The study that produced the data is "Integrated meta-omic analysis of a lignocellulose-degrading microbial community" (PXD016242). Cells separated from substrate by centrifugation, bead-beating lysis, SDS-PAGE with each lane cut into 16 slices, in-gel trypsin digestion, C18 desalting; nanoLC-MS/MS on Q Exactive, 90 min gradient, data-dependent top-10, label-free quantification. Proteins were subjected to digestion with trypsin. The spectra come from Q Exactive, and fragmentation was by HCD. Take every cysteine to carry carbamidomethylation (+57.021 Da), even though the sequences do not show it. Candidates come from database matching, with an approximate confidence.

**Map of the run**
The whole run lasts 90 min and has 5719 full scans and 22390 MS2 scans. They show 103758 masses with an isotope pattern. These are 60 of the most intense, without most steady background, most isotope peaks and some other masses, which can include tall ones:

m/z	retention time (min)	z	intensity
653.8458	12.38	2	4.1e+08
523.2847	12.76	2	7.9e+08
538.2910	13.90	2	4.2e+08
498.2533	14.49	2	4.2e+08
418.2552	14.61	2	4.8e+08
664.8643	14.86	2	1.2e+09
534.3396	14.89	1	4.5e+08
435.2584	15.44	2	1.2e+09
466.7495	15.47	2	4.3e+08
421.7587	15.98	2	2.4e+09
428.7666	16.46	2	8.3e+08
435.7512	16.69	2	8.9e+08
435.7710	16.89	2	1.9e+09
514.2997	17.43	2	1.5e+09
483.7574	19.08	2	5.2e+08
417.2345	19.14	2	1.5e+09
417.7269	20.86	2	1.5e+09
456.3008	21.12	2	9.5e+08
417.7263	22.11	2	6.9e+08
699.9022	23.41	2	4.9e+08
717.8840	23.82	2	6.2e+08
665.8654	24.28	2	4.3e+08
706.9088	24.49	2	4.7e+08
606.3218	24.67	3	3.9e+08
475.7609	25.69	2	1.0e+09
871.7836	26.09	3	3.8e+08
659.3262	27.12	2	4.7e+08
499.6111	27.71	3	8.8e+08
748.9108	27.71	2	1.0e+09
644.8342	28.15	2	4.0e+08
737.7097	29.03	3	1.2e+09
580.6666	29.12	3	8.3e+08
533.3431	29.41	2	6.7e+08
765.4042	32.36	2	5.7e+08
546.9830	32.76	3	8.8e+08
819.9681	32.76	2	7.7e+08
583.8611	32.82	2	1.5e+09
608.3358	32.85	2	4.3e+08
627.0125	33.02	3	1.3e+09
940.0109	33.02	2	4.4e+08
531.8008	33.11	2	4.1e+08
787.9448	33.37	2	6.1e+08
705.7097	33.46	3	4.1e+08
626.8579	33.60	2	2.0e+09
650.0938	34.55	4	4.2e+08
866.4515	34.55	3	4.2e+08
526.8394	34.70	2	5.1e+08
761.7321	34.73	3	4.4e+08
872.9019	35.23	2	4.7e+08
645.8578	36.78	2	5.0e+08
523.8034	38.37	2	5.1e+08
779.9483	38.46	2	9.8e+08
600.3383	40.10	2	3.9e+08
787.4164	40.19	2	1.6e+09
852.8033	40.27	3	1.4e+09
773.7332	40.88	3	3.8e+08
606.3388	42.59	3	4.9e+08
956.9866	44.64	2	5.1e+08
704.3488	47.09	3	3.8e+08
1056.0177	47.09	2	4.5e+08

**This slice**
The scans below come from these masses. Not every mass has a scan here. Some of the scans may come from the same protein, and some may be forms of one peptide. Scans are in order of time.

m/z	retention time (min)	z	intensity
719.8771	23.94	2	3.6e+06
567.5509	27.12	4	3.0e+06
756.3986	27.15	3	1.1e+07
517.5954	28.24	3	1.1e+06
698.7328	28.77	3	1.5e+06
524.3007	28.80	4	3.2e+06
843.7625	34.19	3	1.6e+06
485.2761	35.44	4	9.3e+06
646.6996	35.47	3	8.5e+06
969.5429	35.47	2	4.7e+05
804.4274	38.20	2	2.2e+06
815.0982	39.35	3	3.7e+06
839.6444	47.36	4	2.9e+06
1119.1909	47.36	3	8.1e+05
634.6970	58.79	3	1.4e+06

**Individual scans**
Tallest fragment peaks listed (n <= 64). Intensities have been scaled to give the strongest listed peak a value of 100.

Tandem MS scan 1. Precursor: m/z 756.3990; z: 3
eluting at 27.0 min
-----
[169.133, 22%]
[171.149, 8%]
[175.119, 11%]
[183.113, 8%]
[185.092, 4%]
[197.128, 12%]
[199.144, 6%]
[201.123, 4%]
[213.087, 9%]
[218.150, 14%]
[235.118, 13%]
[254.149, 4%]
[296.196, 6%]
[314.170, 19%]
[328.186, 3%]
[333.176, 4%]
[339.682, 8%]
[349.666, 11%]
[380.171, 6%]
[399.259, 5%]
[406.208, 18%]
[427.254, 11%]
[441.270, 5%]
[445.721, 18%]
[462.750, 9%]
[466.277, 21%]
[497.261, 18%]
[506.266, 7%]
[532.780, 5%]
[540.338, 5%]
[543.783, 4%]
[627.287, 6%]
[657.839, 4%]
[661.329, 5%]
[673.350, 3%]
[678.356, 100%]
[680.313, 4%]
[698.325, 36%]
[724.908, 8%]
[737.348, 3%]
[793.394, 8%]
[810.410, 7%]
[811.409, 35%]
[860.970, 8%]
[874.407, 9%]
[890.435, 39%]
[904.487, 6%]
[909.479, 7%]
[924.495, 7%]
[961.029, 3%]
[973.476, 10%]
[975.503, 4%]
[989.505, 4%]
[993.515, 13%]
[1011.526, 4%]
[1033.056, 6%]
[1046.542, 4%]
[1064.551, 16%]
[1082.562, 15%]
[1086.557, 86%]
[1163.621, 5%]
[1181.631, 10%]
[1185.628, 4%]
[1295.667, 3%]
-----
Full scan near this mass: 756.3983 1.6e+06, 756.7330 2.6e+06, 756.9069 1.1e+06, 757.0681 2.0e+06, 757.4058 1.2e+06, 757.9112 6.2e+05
Putative peptide: HPYTQALLSAVPVPDPDYKR
P(correct): 99%
Marked peaks: 175.12 [y1]; 466.28 [y3]; 678.36 [y5]; 339.68 [y5^2]; 890.44 [y7]; 445.72 [y7^2]; 989.51 [y8]; 1086.56 [y9]; 543.78 [y9^2]; 1185.63 [y10]; 235.12 [b2]; 627.29 [b5]; 698.33 [b6]; 349.67 [b6^2]; 811.41 [b7]; 406.21 [b7^2]; 924.50 [b8]; 462.75 [b8^2]; 1011.53 [b9]; 506.27 [b9^2]; 1082.56 [b10]; 1181.63 [b11]; 661.33 [y5-NH3]; 380.17 [b3-H2O]; 680.31 [b6-H2O]; 993.52 [b9-H2O]; 497.26 [b9-H2O^2]; 1064.55 [b10-H2O]; 532.78 [b10-H2O^2]; 1163.62 [b11-H2O]; 169.13 [internal VP-CO]; 183.11 [internal LS-H2O]; 185.09 [internal PD-CO]; 197.13 [internal VP]; 201.12 [internal LS]; 213.09 [internal PD]; 296.20 [internal VPV]

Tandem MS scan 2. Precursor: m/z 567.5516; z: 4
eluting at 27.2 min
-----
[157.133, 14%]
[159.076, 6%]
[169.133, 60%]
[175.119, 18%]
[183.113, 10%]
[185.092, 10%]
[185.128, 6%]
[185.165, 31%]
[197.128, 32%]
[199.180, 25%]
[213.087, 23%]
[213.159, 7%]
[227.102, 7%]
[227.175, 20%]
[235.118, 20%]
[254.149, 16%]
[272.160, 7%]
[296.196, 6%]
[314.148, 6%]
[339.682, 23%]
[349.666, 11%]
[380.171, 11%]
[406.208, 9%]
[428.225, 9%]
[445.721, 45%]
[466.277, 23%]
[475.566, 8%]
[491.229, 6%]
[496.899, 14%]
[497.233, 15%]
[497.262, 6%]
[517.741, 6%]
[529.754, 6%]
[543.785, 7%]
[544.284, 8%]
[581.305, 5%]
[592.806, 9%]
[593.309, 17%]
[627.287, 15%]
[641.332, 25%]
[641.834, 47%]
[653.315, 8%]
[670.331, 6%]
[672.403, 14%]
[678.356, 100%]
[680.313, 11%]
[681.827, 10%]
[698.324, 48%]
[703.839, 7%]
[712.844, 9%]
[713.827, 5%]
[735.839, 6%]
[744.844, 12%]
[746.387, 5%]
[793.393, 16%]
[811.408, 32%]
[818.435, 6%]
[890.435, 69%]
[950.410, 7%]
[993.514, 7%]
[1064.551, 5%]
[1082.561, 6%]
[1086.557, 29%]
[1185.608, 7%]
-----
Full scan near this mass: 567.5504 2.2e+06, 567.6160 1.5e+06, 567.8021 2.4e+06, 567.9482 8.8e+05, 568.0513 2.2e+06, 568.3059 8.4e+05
Same neutral mass as scan 1, at another charge and at about the same time. The peaks in common include scan 1's y1, y3, y5, y5^2, y7, y7^2, y9 and y9^2.
Putative peptide: HPYTQALLSAVPVPDPDYKR
P(correct): 99%
Marked peaks: 175.12 [y1]; 466.28 [y3]; 581.31 [y4]; 678.36 [y5]; 339.68 [y5^2]; 890.44 [y7]; 445.72 [y7^2]; 1086.56 [y9]; 543.79 [y9^2]; 235.12 [b2]; 627.29 [b5]; 314.15 [b5^2]; 698.32 [b6]; 349.67 [b6^2]; 811.41 [b7]; 406.21 [b7^2]; 1082.56 [b10]; 380.17 [b3-H2O]; 680.31 [b6-H2O]; 993.51 [b9-H2O]; 497.26 [b9-H2O^2]; 1064.55 [b10-H2O]; 670.33 [a6]; 157.13 [internal AL-CO]; 159.08 [internal SA]; 169.13 [internal VP-CO]; 185.09 [internal PD-CO]; 185.13 [internal AL]; 197.13 [internal VP]; 199.18 [internal LL-CO]; 213.09 [internal PD]; 227.18 [internal LL]; 254.15 [internal LSA-H2O]; 272.16 [internal LSA]; 296.20 [internal VPV]; 544.28 [y9^2 M+1]

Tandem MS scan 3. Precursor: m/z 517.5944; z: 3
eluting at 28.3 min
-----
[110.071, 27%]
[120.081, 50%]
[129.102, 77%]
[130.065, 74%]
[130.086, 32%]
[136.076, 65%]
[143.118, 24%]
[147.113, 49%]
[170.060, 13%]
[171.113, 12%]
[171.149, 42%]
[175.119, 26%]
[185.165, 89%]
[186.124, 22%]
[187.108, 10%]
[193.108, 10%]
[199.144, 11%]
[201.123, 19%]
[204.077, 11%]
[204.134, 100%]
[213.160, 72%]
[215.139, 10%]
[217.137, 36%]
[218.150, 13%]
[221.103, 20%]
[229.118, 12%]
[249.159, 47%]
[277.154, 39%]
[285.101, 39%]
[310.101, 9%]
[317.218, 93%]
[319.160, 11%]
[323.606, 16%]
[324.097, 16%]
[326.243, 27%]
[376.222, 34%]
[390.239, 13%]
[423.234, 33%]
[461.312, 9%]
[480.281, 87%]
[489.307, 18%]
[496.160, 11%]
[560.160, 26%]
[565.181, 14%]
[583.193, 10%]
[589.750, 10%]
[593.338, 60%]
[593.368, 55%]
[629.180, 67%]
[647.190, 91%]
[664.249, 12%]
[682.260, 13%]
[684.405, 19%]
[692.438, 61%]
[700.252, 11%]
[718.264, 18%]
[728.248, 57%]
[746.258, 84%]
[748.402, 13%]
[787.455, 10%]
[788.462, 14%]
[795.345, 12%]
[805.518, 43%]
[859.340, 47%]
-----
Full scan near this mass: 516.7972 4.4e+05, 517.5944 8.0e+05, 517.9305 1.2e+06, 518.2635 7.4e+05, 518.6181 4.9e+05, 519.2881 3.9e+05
Putative peptide: HM[Oxidation]CDSVLVLYLGK
P(correct): 99%
Marked peaks: 147.11 [y1]; 204.13 [y2]; 317.22 [y3]; 480.28 [y4]; 593.37 [y5]; 692.44 [y6]; 805.52 [y7]; 285.10 [b2]; 560.16 [b4]; 647.19 [b5]; 324.10 [b5^2]; 746.26 [b6]; 859.34 [b7]; 129.10 [y1-H2O]; 130.09 [y1-NH3]; 186.12 [y2-H2O]; 187.11 [y2-NH3]; 221.10 [b2-CH4SO]; 496.16 [b4-CH4SO]; 583.19 [b5-CH4SO]; 629.18 [b5-H2O]; 682.26 [b6-CH4SO]; 728.25 [b6-H2O]; 795.35 [b7-CH4SO]; 718.26 [a6]; 143.12 [internal LG-CO]; 171.11 [internal LG]; 185.17 [internal VL-CO]; 213.16 [internal VL]; 249.16 [internal LY-CO]; 277.15 [internal LY]; 326.24 [internal LVL]; 376.22 [internal VLY]; 390.24 [internal LYL]; 489.31 [internal LVLY]; 110.07 [imm H]; 136.08 [imm Y]

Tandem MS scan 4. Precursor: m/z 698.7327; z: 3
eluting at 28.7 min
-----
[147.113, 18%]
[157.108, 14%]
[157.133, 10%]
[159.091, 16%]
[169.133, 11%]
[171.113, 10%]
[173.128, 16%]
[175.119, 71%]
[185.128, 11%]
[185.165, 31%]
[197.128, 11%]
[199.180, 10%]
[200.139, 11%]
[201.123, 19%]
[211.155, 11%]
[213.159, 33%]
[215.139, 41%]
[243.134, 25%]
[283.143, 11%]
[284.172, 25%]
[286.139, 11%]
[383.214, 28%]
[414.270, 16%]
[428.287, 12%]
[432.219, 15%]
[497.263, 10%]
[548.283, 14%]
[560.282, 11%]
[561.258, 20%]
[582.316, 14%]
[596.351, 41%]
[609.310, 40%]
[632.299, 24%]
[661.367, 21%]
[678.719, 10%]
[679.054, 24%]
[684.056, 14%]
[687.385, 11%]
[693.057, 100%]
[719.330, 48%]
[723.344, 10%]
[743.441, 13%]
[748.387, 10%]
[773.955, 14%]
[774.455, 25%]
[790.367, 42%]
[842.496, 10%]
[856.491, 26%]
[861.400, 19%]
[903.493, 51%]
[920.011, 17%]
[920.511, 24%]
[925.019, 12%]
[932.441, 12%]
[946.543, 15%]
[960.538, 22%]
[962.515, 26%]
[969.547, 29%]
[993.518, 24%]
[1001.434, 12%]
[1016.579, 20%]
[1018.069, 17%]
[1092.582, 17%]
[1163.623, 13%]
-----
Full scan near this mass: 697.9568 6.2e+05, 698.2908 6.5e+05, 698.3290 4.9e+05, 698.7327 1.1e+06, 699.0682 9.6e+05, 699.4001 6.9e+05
Putative peptide: RVYELLELVTLRPEHAR
P(correct): 99%
Marked peaks: 175.12 [y1]; 383.21 [y3]; 609.31 [y5]; 596.35 [y10^2]; 773.96 [y13^2]; 920.01 [y15^2]; 969.55 [y16^2]; 548.28 [b4]; 661.37 [b5]; 774.46 [b6]; 903.49 [b7]; 1016.58 [b8]; 743.44 [b12^2]; 856.49 [b14^2]; 925.02 [b15^2]; 960.54 [b16^2]; 157.11 [y1-H2O]; 748.39 [y6-NH3]; 962.52 [y8-NH3]; 693.06 [prec-NH3^3]; 173.13 [internal VT-CO]; 185.17 [internal LV-CO]; 197.13 [internal TL-H2O]; 201.12 [internal VT]; 213.16 [internal LV]; 215.14 [internal TL]; 243.13 [internal EL]; 920.51 [y15^2 M+1]

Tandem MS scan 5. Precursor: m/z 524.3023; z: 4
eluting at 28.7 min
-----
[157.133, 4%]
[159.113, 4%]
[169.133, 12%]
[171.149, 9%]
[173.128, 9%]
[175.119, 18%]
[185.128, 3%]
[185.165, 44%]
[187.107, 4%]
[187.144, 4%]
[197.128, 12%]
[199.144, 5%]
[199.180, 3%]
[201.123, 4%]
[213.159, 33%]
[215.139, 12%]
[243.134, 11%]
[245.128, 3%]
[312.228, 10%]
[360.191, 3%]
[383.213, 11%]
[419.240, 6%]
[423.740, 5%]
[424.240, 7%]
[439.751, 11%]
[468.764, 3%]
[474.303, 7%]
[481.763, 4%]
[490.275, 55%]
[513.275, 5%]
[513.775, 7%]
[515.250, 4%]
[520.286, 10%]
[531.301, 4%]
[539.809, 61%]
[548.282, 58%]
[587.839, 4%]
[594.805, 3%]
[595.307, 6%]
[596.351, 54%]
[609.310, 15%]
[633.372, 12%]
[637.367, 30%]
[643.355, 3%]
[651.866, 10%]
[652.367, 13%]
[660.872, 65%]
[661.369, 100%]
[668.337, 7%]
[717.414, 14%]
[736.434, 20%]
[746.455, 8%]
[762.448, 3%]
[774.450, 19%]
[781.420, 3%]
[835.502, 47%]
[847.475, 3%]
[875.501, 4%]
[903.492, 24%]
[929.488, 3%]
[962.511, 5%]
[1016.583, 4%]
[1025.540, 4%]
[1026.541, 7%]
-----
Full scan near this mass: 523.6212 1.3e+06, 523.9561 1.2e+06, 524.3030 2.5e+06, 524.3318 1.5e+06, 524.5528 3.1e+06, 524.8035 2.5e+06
The same neutral mass as scan 4, at another charge and at about the same time. Recurring here: scan 4's b5, b6, b7, b8, y1, y3, y5 and y10^2.
Putative peptide: RVYELLELVTLRPEHAR
P(correct): 99%
Marked peaks: 175.12 [y1]; 383.21 [y3]; 609.31 [y5]; 439.75 [y7^2]; 490.28 [y8^2]; 539.81 [y9^2]; 596.35 [y10^2]; 660.87 [y11^2]; 717.41 [y12^2]; 419.24 [b3]; 548.28 [b4]; 661.37 [b5]; 774.45 [b6]; 903.49 [b7]; 1016.58 [b8]; 962.51 [y8-NH3]; 481.76 [y8-NH3^2]; 531.30 [y9-NH3^2]; 587.84 [y10-NH3^2]; 651.87 [y11-H2O^2]; 643.36 [b5-H2O]; 520.29 [a4]; 633.37 [a5]; 746.46 [a6]; 875.50 [a7]; 173.13 [internal VT-CO]; 185.17 [internal LV-CO]; 187.14 [internal TL-CO]; 197.13 [internal TL-H2O]; 201.12 [internal VT]; 213.16 [internal LV]; 215.14 [internal TL]; 243.13 [internal EL]; 652.37 [y11-H2O^2 M+1]

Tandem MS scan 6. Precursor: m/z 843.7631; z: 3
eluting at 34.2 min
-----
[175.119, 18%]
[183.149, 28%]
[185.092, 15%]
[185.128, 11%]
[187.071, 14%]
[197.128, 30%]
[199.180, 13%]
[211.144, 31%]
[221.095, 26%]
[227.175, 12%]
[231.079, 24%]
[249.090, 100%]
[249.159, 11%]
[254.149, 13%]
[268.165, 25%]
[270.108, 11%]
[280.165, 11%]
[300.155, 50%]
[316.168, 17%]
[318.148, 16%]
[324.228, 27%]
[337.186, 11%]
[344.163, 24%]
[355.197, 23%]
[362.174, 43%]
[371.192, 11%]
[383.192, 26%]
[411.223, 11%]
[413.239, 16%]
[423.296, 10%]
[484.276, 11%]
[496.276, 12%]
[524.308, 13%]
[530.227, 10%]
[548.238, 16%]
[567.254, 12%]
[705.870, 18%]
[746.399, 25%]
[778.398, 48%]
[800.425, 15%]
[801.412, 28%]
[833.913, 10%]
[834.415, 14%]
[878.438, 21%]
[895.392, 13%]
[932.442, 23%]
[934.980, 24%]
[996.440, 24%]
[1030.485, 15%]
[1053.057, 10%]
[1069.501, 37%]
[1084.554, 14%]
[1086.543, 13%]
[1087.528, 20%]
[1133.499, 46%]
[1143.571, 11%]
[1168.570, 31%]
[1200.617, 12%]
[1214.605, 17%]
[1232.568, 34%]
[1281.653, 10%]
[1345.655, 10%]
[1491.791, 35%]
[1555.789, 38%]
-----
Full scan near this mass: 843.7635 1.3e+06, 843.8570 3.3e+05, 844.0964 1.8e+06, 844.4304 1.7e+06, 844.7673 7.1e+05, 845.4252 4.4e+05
Putative peptide: M[Oxidation]TIGEIIAEPLIVHTNM[Oxidation]TTQER
P(correct): 99%
Marked peaks: 175.12 [y1]; 895.39 [y7]; 996.44 [y8]; 1133.50 [y9]; 567.25 [y9^2]; 1232.57 [y10]; 1345.66 [y11]; 1555.79 [y13]; 778.40 [y13^2]; 878.44 [y15^2]; 934.98 [y16^2]; 1084.55 [y19^2]; 249.09 [b2]; 362.17 [b3]; 548.24 [b5]; 932.44 [y8-CH4SO]; 1069.50 [y9-CH4SO]; 1168.57 [y10-CH4SO]; 1281.65 [y11-CH4SO]; 1491.79 [y13-CH4SO]; 746.40 [y13-CH4SO^2]; 833.91 [y14-H2O^2]; 185.09 [b2-CH4SO]; 231.08 [b2-H2O]; 344.16 [b3-H2O]; 355.20 [b4-CH4SO]; 530.23 [b5-H2O]; 221.10 [a2]; 183.15 [internal PL-CO]; 185.13 [internal IA]; 187.07 [internal GE]; 199.18 [internal II-CO]; 211.14 [internal PL]; 227.18 [internal II]; 300.16 [internal IGE]; 324.23 [internal PLI]; 411.22 [internal IAEP]; 413.24 [internal IGEI]; 423.30 [internal PLIV]; 834.42 [y14-H2O^2 M+1]

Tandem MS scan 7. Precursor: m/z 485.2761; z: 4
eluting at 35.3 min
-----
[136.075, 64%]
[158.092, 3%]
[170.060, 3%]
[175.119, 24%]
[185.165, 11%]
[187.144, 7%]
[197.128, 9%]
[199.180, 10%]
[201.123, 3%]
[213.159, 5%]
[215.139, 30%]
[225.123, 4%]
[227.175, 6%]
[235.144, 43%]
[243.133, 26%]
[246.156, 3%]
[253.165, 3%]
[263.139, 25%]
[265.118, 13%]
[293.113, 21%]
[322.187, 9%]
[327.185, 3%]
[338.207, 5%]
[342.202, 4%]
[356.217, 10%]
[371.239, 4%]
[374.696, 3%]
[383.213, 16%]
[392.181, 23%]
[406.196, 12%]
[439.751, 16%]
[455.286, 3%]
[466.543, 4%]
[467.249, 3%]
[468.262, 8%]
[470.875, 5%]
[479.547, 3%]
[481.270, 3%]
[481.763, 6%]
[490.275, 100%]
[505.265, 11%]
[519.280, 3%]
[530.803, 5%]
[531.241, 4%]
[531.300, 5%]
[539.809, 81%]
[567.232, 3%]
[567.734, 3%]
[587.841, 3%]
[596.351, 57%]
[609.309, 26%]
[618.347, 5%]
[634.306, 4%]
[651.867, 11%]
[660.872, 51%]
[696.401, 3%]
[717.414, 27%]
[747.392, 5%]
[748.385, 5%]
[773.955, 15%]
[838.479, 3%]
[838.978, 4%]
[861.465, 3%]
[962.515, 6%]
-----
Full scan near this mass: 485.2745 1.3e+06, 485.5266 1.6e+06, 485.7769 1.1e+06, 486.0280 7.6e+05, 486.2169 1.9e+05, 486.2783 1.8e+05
Relative to scan 4, the neutral mass is about 156.10 Da lighter. Shared peaks include that scan's y1, y3, y5, y10^2 and y13^2. Shifted by that mass: that scan's b4 to 392.18 (b3 here), b5 to 505.27 (b4 here), b6 to 618.35 (b5 here), b7 to 747.39 (b6 here).
Putative peptide: VYELLELVTLRPEHAR
P(correct): 99%
Marked peaks: 175.12 [y1]; 246.16 [y2]; 383.21 [y3]; 609.31 [y5]; 439.75 [y7^2]; 490.28 [y8^2]; 327.19 [y8^3]; 539.81 [y9^2]; 596.35 [y10^2]; 660.87 [y11^2]; 717.41 [y12^2]; 773.96 [y13^2]; 838.48 [y14^2]; 263.14 [b2]; 392.18 [b3]; 505.27 [b4]; 618.35 [b5]; 747.39 [b6]; 158.09 [y1-NH3]; 748.39 [y6-NH3]; 374.70 [y6-NH3^2]; 861.47 [y7-NH3]; 962.52 [y8-NH3]; 481.27 [y8-H2O^2]; 481.76 [y8-NH3^2]; 530.80 [y9-H2O^2]; 531.30 [y9-NH3^2]; 587.84 [y10-NH3^2]; 651.87 [y11-H2O^2]; 235.14 [a2]; 185.17 [internal LV-CO]; 187.14 [internal TL-CO]; 197.13 [internal TL-H2O]; 199.18 [internal LL-CO]; 201.12 [internal VT]; 213.16 [internal LV]; 215.14 [internal TL]; 225.12 [internal EL-H2O]; 227.18 [internal LL]; 243.13 [internal EL]; 265.12 [internal YE-CO]; 293.11 [internal YE]; 338.21 [internal ELL-H2O]; 342.20 [internal ELV]; 356.22 [internal ELL]; 371.24 [internal TLR]; 406.20 [internal YEL]; 455.29 [internal LELV]; 519.28 [internal YELL]; 136.08 [imm Y]; 838.98 [y14^2 M+1]

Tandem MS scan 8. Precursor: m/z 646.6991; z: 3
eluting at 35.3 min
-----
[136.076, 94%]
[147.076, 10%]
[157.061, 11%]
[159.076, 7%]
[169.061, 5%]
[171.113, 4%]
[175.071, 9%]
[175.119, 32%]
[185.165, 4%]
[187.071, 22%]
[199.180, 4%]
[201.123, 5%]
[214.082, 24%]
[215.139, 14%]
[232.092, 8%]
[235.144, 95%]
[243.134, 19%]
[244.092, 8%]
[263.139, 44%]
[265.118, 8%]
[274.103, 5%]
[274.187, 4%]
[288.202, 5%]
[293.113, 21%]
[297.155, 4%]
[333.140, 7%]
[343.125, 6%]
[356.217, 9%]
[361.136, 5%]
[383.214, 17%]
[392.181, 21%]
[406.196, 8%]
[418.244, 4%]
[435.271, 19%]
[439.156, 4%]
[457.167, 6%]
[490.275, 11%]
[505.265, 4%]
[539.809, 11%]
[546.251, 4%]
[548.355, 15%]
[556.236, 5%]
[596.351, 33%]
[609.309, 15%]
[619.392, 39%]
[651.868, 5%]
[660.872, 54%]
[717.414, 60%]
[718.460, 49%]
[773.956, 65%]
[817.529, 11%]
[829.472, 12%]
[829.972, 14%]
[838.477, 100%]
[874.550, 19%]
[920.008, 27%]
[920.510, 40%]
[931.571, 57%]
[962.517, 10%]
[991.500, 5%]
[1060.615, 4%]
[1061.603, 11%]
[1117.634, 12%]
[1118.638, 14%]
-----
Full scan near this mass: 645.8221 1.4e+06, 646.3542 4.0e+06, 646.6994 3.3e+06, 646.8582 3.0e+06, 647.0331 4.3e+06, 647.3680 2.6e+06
Same neutral mass as scan 7, at another charge and at about the same time. Recurring here: scan 7's y5, y8^2, y9^2, y10^2, y11^2, y12^2, y13^2 and y14^2.
Putative peptide: VYELLELVTLRPEHAR
P(correct): 99%
Marked peaks: 175.12 [y1]; 383.21 [y3]; 609.31 [y5]; 490.28 [y8^2]; 539.81 [y9^2]; 596.35 [y10^2]; 660.87 [y11^2]; 717.41 [y12^2]; 773.96 [y13^2]; 838.48 [y14^2]; 920.01 [y15^2]; 263.14 [b2]; 392.18 [b3]; 505.27 [b4]; 962.52 [y8-NH3]; 651.87 [y11-H2O^2]; 829.47 [y14-H2O^2]; 235.14 [a2]; 201.12 [internal VT]; 215.14 [internal TL]; 243.13 [internal EL]; 265.12 [internal YE-CO]; 293.11 [internal YE]; 356.22 [internal ELL]; 406.20 [internal YEL]; 136.08 [imm Y]; 829.97 [y14-H2O^2 M+1]; 920.51 [y15^2 M+1]

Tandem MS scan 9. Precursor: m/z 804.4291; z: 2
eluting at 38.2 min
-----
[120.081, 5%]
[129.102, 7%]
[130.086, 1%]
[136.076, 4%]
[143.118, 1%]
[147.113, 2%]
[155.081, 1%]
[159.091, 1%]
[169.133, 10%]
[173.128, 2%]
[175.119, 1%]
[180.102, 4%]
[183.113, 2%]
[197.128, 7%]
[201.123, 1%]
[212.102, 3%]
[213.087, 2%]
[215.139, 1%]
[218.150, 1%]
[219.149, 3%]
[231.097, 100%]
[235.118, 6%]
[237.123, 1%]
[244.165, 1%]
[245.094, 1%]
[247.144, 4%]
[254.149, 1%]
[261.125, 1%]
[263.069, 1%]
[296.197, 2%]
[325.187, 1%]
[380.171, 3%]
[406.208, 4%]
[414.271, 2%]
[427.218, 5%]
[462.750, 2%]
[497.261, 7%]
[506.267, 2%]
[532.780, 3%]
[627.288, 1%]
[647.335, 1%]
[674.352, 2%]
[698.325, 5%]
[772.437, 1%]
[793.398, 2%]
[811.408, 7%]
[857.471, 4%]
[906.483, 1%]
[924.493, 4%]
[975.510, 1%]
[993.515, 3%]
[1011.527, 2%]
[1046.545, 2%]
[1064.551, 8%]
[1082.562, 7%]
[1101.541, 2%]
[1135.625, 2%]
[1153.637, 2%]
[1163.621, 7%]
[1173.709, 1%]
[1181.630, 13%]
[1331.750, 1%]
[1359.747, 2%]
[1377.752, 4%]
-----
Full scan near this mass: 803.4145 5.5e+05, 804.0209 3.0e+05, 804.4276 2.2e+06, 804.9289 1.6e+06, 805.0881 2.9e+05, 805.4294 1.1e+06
Compared with scan 1, the neutral mass is about 659.33 Da lighter. Shared peaks include scan 1's b7, b7^2, b8, b8^2, b9, b9^2, b10 and b11. Moved by the same mass: that scan's y7 to 231.10 (y2 here), y9 to 427.22 (y4 here).
Putative peptide: HPYTQALLSAVPVPD
P(correct): 99%
Marked peaks: 231.10 [y2]; 427.22 [y4]; 235.12 [b2]; 627.29 [b5]; 698.33 [b6]; 811.41 [b7]; 406.21 [b7^2]; 924.49 [b8]; 462.75 [b8^2]; 1011.53 [b9]; 506.27 [b9^2]; 1082.56 [b10]; 1181.63 [b11]; 1377.75 [b13]; 213.09 [y2-H2O]; 380.17 [b3-H2O]; 793.40 [b7-H2O]; 906.48 [b8-H2O]; 993.52 [b9-H2O]; 497.26 [b9-H2O^2]; 1064.55 [b10-H2O]; 532.78 [b10-H2O^2]; 1163.62 [b11-H2O]; 1359.75 [b13-H2O]; 1153.64 [a11]; 169.13 [internal VP-CO]; 173.13 [internal LS-CO]; 183.11 [internal LS-H2O]; 197.13 [internal VP]; 201.12 [internal LS]; 261.13 [internal PY]; 296.20 [internal VPV]; 674.35 [internal PYTQAL]; 136.08 [imm Y]

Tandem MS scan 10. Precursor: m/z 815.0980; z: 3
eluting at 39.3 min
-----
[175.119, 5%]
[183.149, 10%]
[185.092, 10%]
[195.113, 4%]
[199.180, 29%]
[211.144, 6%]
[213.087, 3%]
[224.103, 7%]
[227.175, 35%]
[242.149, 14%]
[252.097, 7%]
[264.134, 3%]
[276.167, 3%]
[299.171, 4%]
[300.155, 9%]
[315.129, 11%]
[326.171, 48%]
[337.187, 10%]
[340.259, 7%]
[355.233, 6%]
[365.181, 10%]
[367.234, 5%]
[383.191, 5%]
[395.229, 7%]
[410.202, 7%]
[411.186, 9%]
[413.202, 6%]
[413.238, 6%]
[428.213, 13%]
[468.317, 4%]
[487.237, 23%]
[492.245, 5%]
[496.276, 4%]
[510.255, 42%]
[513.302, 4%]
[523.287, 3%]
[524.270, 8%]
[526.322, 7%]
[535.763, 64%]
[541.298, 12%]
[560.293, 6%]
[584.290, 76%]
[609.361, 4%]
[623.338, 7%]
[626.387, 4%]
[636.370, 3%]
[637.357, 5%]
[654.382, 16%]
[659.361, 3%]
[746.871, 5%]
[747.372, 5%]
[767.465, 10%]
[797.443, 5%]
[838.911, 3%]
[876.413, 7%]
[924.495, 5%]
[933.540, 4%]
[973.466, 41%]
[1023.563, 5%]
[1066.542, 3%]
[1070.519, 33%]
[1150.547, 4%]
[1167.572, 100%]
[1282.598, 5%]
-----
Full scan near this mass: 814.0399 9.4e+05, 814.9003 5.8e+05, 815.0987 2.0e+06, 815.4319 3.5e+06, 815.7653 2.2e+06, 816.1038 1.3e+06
Putative peptide: ILLQGEIPSPIDPPPGCVFHTR
P(correct): 99%
Marked peaks: 175.12 [y1]; 276.17 [y2]; 560.29 [y4]; 659.36 [y5]; 410.20 [y6^2]; 876.41 [y7]; 973.47 [y8]; 487.24 [y8^2]; 1070.52 [y9]; 535.76 [y9^2]; 1167.57 [y10]; 584.29 [y10^2]; 1282.60 [y11]; 746.87 [y13^2]; 838.91 [y15^2]; 227.18 [b2]; 340.26 [b3]; 468.32 [b4]; 654.38 [b6]; 767.47 [b7]; 1150.55 [y10-NH3]; 636.37 [b6-H2O]; 637.36 [b6-NH3]; 933.54 [b9-H2O]; 199.18 [a2]; 626.39 [a6]; 183.15 [internal IP-CO]; 185.09 [internal PS]; 195.11 [internal PP]; 211.14 [internal IP]; 213.09 [internal DP]; 242.15 [internal LQ]; 299.17 [internal LQG]; 300.16 [internal GEI]; 315.13 [internal QGE]; 326.17 [internal PID]; 355.23 [internal LLQ]; 395.23 [internal IPSP]; 413.20 [internal SPID]; 428.21 [internal LQGE]; 510.26 [internal PSPID]; 747.37 [y13^2 M+1]

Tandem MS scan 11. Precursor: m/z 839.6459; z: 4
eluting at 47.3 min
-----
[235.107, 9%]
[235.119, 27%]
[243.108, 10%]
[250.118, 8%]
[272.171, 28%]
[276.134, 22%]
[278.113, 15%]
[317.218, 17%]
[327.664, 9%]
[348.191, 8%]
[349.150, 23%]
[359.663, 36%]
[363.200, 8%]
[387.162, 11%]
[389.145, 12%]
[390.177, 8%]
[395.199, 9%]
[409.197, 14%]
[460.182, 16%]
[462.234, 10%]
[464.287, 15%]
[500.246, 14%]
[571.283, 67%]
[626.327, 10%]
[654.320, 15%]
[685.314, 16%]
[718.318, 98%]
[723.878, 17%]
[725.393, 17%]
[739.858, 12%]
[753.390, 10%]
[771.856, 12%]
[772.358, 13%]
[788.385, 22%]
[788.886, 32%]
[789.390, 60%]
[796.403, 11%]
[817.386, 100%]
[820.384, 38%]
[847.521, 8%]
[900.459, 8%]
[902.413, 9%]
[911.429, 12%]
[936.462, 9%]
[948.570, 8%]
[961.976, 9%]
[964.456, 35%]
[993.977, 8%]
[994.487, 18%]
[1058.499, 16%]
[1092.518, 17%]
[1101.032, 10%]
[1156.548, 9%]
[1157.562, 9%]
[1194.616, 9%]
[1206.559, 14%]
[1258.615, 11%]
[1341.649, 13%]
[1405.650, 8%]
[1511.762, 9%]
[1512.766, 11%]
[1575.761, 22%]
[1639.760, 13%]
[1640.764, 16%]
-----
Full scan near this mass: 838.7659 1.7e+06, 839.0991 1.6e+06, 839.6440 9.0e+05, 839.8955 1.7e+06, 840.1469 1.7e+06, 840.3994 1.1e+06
Putative peptide: DRDIAM[Oxidation]VFQNYALYPHM[Oxidation]TVYDNMAFGLK
P(correct): 85%
Close rivals: DRDIAM[Oxidation]VFQNYALYPHMTVYDNM[Oxidation]AFGLK [10%]
The site of the modification is ambiguous.
Marked peaks, taking the likeliest candidate: 317.22 [y3]; 464.29 [y4]; 1058.50 [y9]; 1157.56 [y10]; 1258.62 [y11]; 1405.65 [y12]; 771.86 [y13^2]; 1639.76 [y14]; 820.38 [y14^2]; 993.98 [y17^2]; 387.16 [b3]; 500.25 [b4]; 571.28 [b5]; 718.32 [b6]; 359.66 [b6^2]; 817.39 [b7]; 409.20 [b7^2]; 964.46 [b8]; 1092.52 [b9]; 1206.56 [b10]; 685.31 [b11^2]; 1341.65 [y12-CH4SO]; 739.86 [y13-CH4SO^2]; 1575.76 [y14-CH4SO]; 788.39 [y14-CH4SO^2]; 961.98 [y17-CH4SO^2]; 654.32 [b6-CH4SO]; 753.39 [b7-CH4SO]; 900.46 [b8-CH4SO]; 789.39 [a7]; 936.46 [a8]; 235.11 [internal YA]; 235.12 [internal PH]; 243.11 [internal QN]; 250.12 [internal NY-CO]; 276.13 [internal FQ]; 278.11 [internal NY]; 348.19 [internal YAL]; 349.15 [internal NYA]; 390.18 [internal FQN]; 462.23 [internal NYAL]; 772.36 [y13^2 M+1]; 788.89 [y14-CH4SO^2 M+1]; 994.49 [y17^2 M+1]; 1640.76 [y14 M+1]

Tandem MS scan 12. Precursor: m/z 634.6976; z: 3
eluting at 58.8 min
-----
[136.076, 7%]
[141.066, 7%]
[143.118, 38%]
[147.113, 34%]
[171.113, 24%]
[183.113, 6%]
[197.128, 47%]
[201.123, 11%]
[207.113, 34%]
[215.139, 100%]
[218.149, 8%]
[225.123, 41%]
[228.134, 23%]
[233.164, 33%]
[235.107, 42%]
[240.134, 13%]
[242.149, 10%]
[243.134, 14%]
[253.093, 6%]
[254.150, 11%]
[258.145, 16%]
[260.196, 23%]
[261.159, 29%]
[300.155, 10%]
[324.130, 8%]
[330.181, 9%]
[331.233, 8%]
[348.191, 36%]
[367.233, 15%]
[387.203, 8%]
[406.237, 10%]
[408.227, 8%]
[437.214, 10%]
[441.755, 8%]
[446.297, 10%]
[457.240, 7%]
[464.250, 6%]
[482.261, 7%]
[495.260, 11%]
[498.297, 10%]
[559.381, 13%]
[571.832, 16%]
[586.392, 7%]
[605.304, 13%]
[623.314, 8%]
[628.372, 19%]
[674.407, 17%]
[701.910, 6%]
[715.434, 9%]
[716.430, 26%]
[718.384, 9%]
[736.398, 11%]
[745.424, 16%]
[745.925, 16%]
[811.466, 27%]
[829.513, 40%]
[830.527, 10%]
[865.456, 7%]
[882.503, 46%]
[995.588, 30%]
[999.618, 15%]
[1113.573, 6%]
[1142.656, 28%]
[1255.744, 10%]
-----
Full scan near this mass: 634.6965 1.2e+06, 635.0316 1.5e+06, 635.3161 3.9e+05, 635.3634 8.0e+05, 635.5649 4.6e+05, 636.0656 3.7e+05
Putative peptide: ELGLSFLFIAHDLSVIK
P(correct): 99%
Marked peaks: 147.11 [y1]; 260.20 [y2]; 446.30 [y4]; 559.38 [y5]; 674.41 [y6]; 811.47 [y7]; 406.24 [y7^2]; 882.50 [y8]; 441.76 [y8^2]; 995.59 [y9]; 498.30 [y9^2]; 1142.66 [y10]; 571.83 [y10^2]; 1255.74 [y11]; 628.37 [y11^2]; 701.91 [y12^2]; 745.42 [y13^2]; 243.13 [b2]; 300.16 [b3]; 225.12 [b2-H2O]; 482.26 [b5-H2O]; 215.14 [a2]; 143.12 [internal LG-CO]; 171.11 [internal LG]; 183.11 [internal LS-H2O]; 201.12 [internal LS]; 207.11 [internal SF-CO]; 233.16 [internal FL-CO]; 235.11 [internal SF]; 240.13 [internal GLS-H2O]; 253.09 [internal HD]; 258.15 [internal GLS]; 261.16 [internal FL]; 324.13 [internal AHD]; 330.18 [internal LSF-H2O]; 348.19 [internal LSF]; 408.23 [internal FLF]; 437.21 [internal IAHD]; 495.26 [internal SFLF]; 745.93 [y13^2 M+1]

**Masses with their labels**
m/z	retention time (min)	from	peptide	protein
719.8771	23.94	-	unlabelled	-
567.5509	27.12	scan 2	HPYTQALLSAVPVPDPDYKR	Oligopeptide transport ATP-binding protein AppF (B5Y898)
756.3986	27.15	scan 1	HPYTQALLSAVPVPDPDYKR	Oligopeptide transport ATP-binding protein AppF (B5Y898)
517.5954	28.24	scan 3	HM[Oxidation]CDSVLVLYLGK	Oligopeptide transport ATP-binding protein AppF (B5Y898)
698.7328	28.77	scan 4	RVYELLELVTLRPEHAR	Oligopeptide transport ATP-binding protein AppF (B5Y898)
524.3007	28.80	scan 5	RVYELLELVTLRPEHAR	Oligopeptide transport ATP-binding protein AppF (B5Y898)
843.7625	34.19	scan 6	M[Oxidation]TIGEIIAEPLIVHTNM[Oxidation]TTQER	Oligopeptide transport ATP-binding protein AppF (B5Y898)
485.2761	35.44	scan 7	VYELLELVTLRPEHAR	Oligopeptide transport ATP-binding protein AppF (B5Y898)
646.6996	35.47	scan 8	VYELLELVTLRPEHAR	Oligopeptide transport ATP-binding protein AppF (B5Y898)
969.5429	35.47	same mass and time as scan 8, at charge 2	VYELLELVTLRPEHAR	Oligopeptide transport ATP-binding protein AppF (B5Y898)
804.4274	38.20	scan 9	HPYTQALLSAVPVPD	Oligopeptide transport ATP-binding protein AppF (B5Y898)
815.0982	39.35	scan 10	ILLQGEIPSPIDPPPGCVFHTR	Oligopeptide transport ATP-binding protein AppF (B5Y898)
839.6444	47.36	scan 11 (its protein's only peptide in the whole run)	DRDIAM[Oxidation]VFQNYALYPHM[Oxidation]TVYDNMAFGLK (site uncertain)	Carbohydrate ABC transporter ATP-binding protein, CUT1 family (A0A1H3E164) (rests on one peptide)
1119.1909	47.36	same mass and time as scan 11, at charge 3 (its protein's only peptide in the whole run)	DRDIAM[Oxidation]VFQNYALYPHM[Oxidation]TVYDNMAFGLK (site uncertain)	Carbohydrate ABC transporter ATP-binding protein, CUT1 family (A0A1H3E164) (rests on one peptide)
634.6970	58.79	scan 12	ELGLSFLFIAHDLSVIK	Oligopeptide transport ATP-binding protein AppF (B5Y898)

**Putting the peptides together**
- Scans 1, 2, 3, 4, 5, 6, 7, 8, 9, 10 and 12: 8 peptides of Oligopeptide transport ATP-binding protein AppF (COPRO5265_0640, B5Y898, Coprothermobacter proteolyticus). These scans cover residues 112-133, 136-152, 206-235, 251-270 and 273-294 of its 323 residues.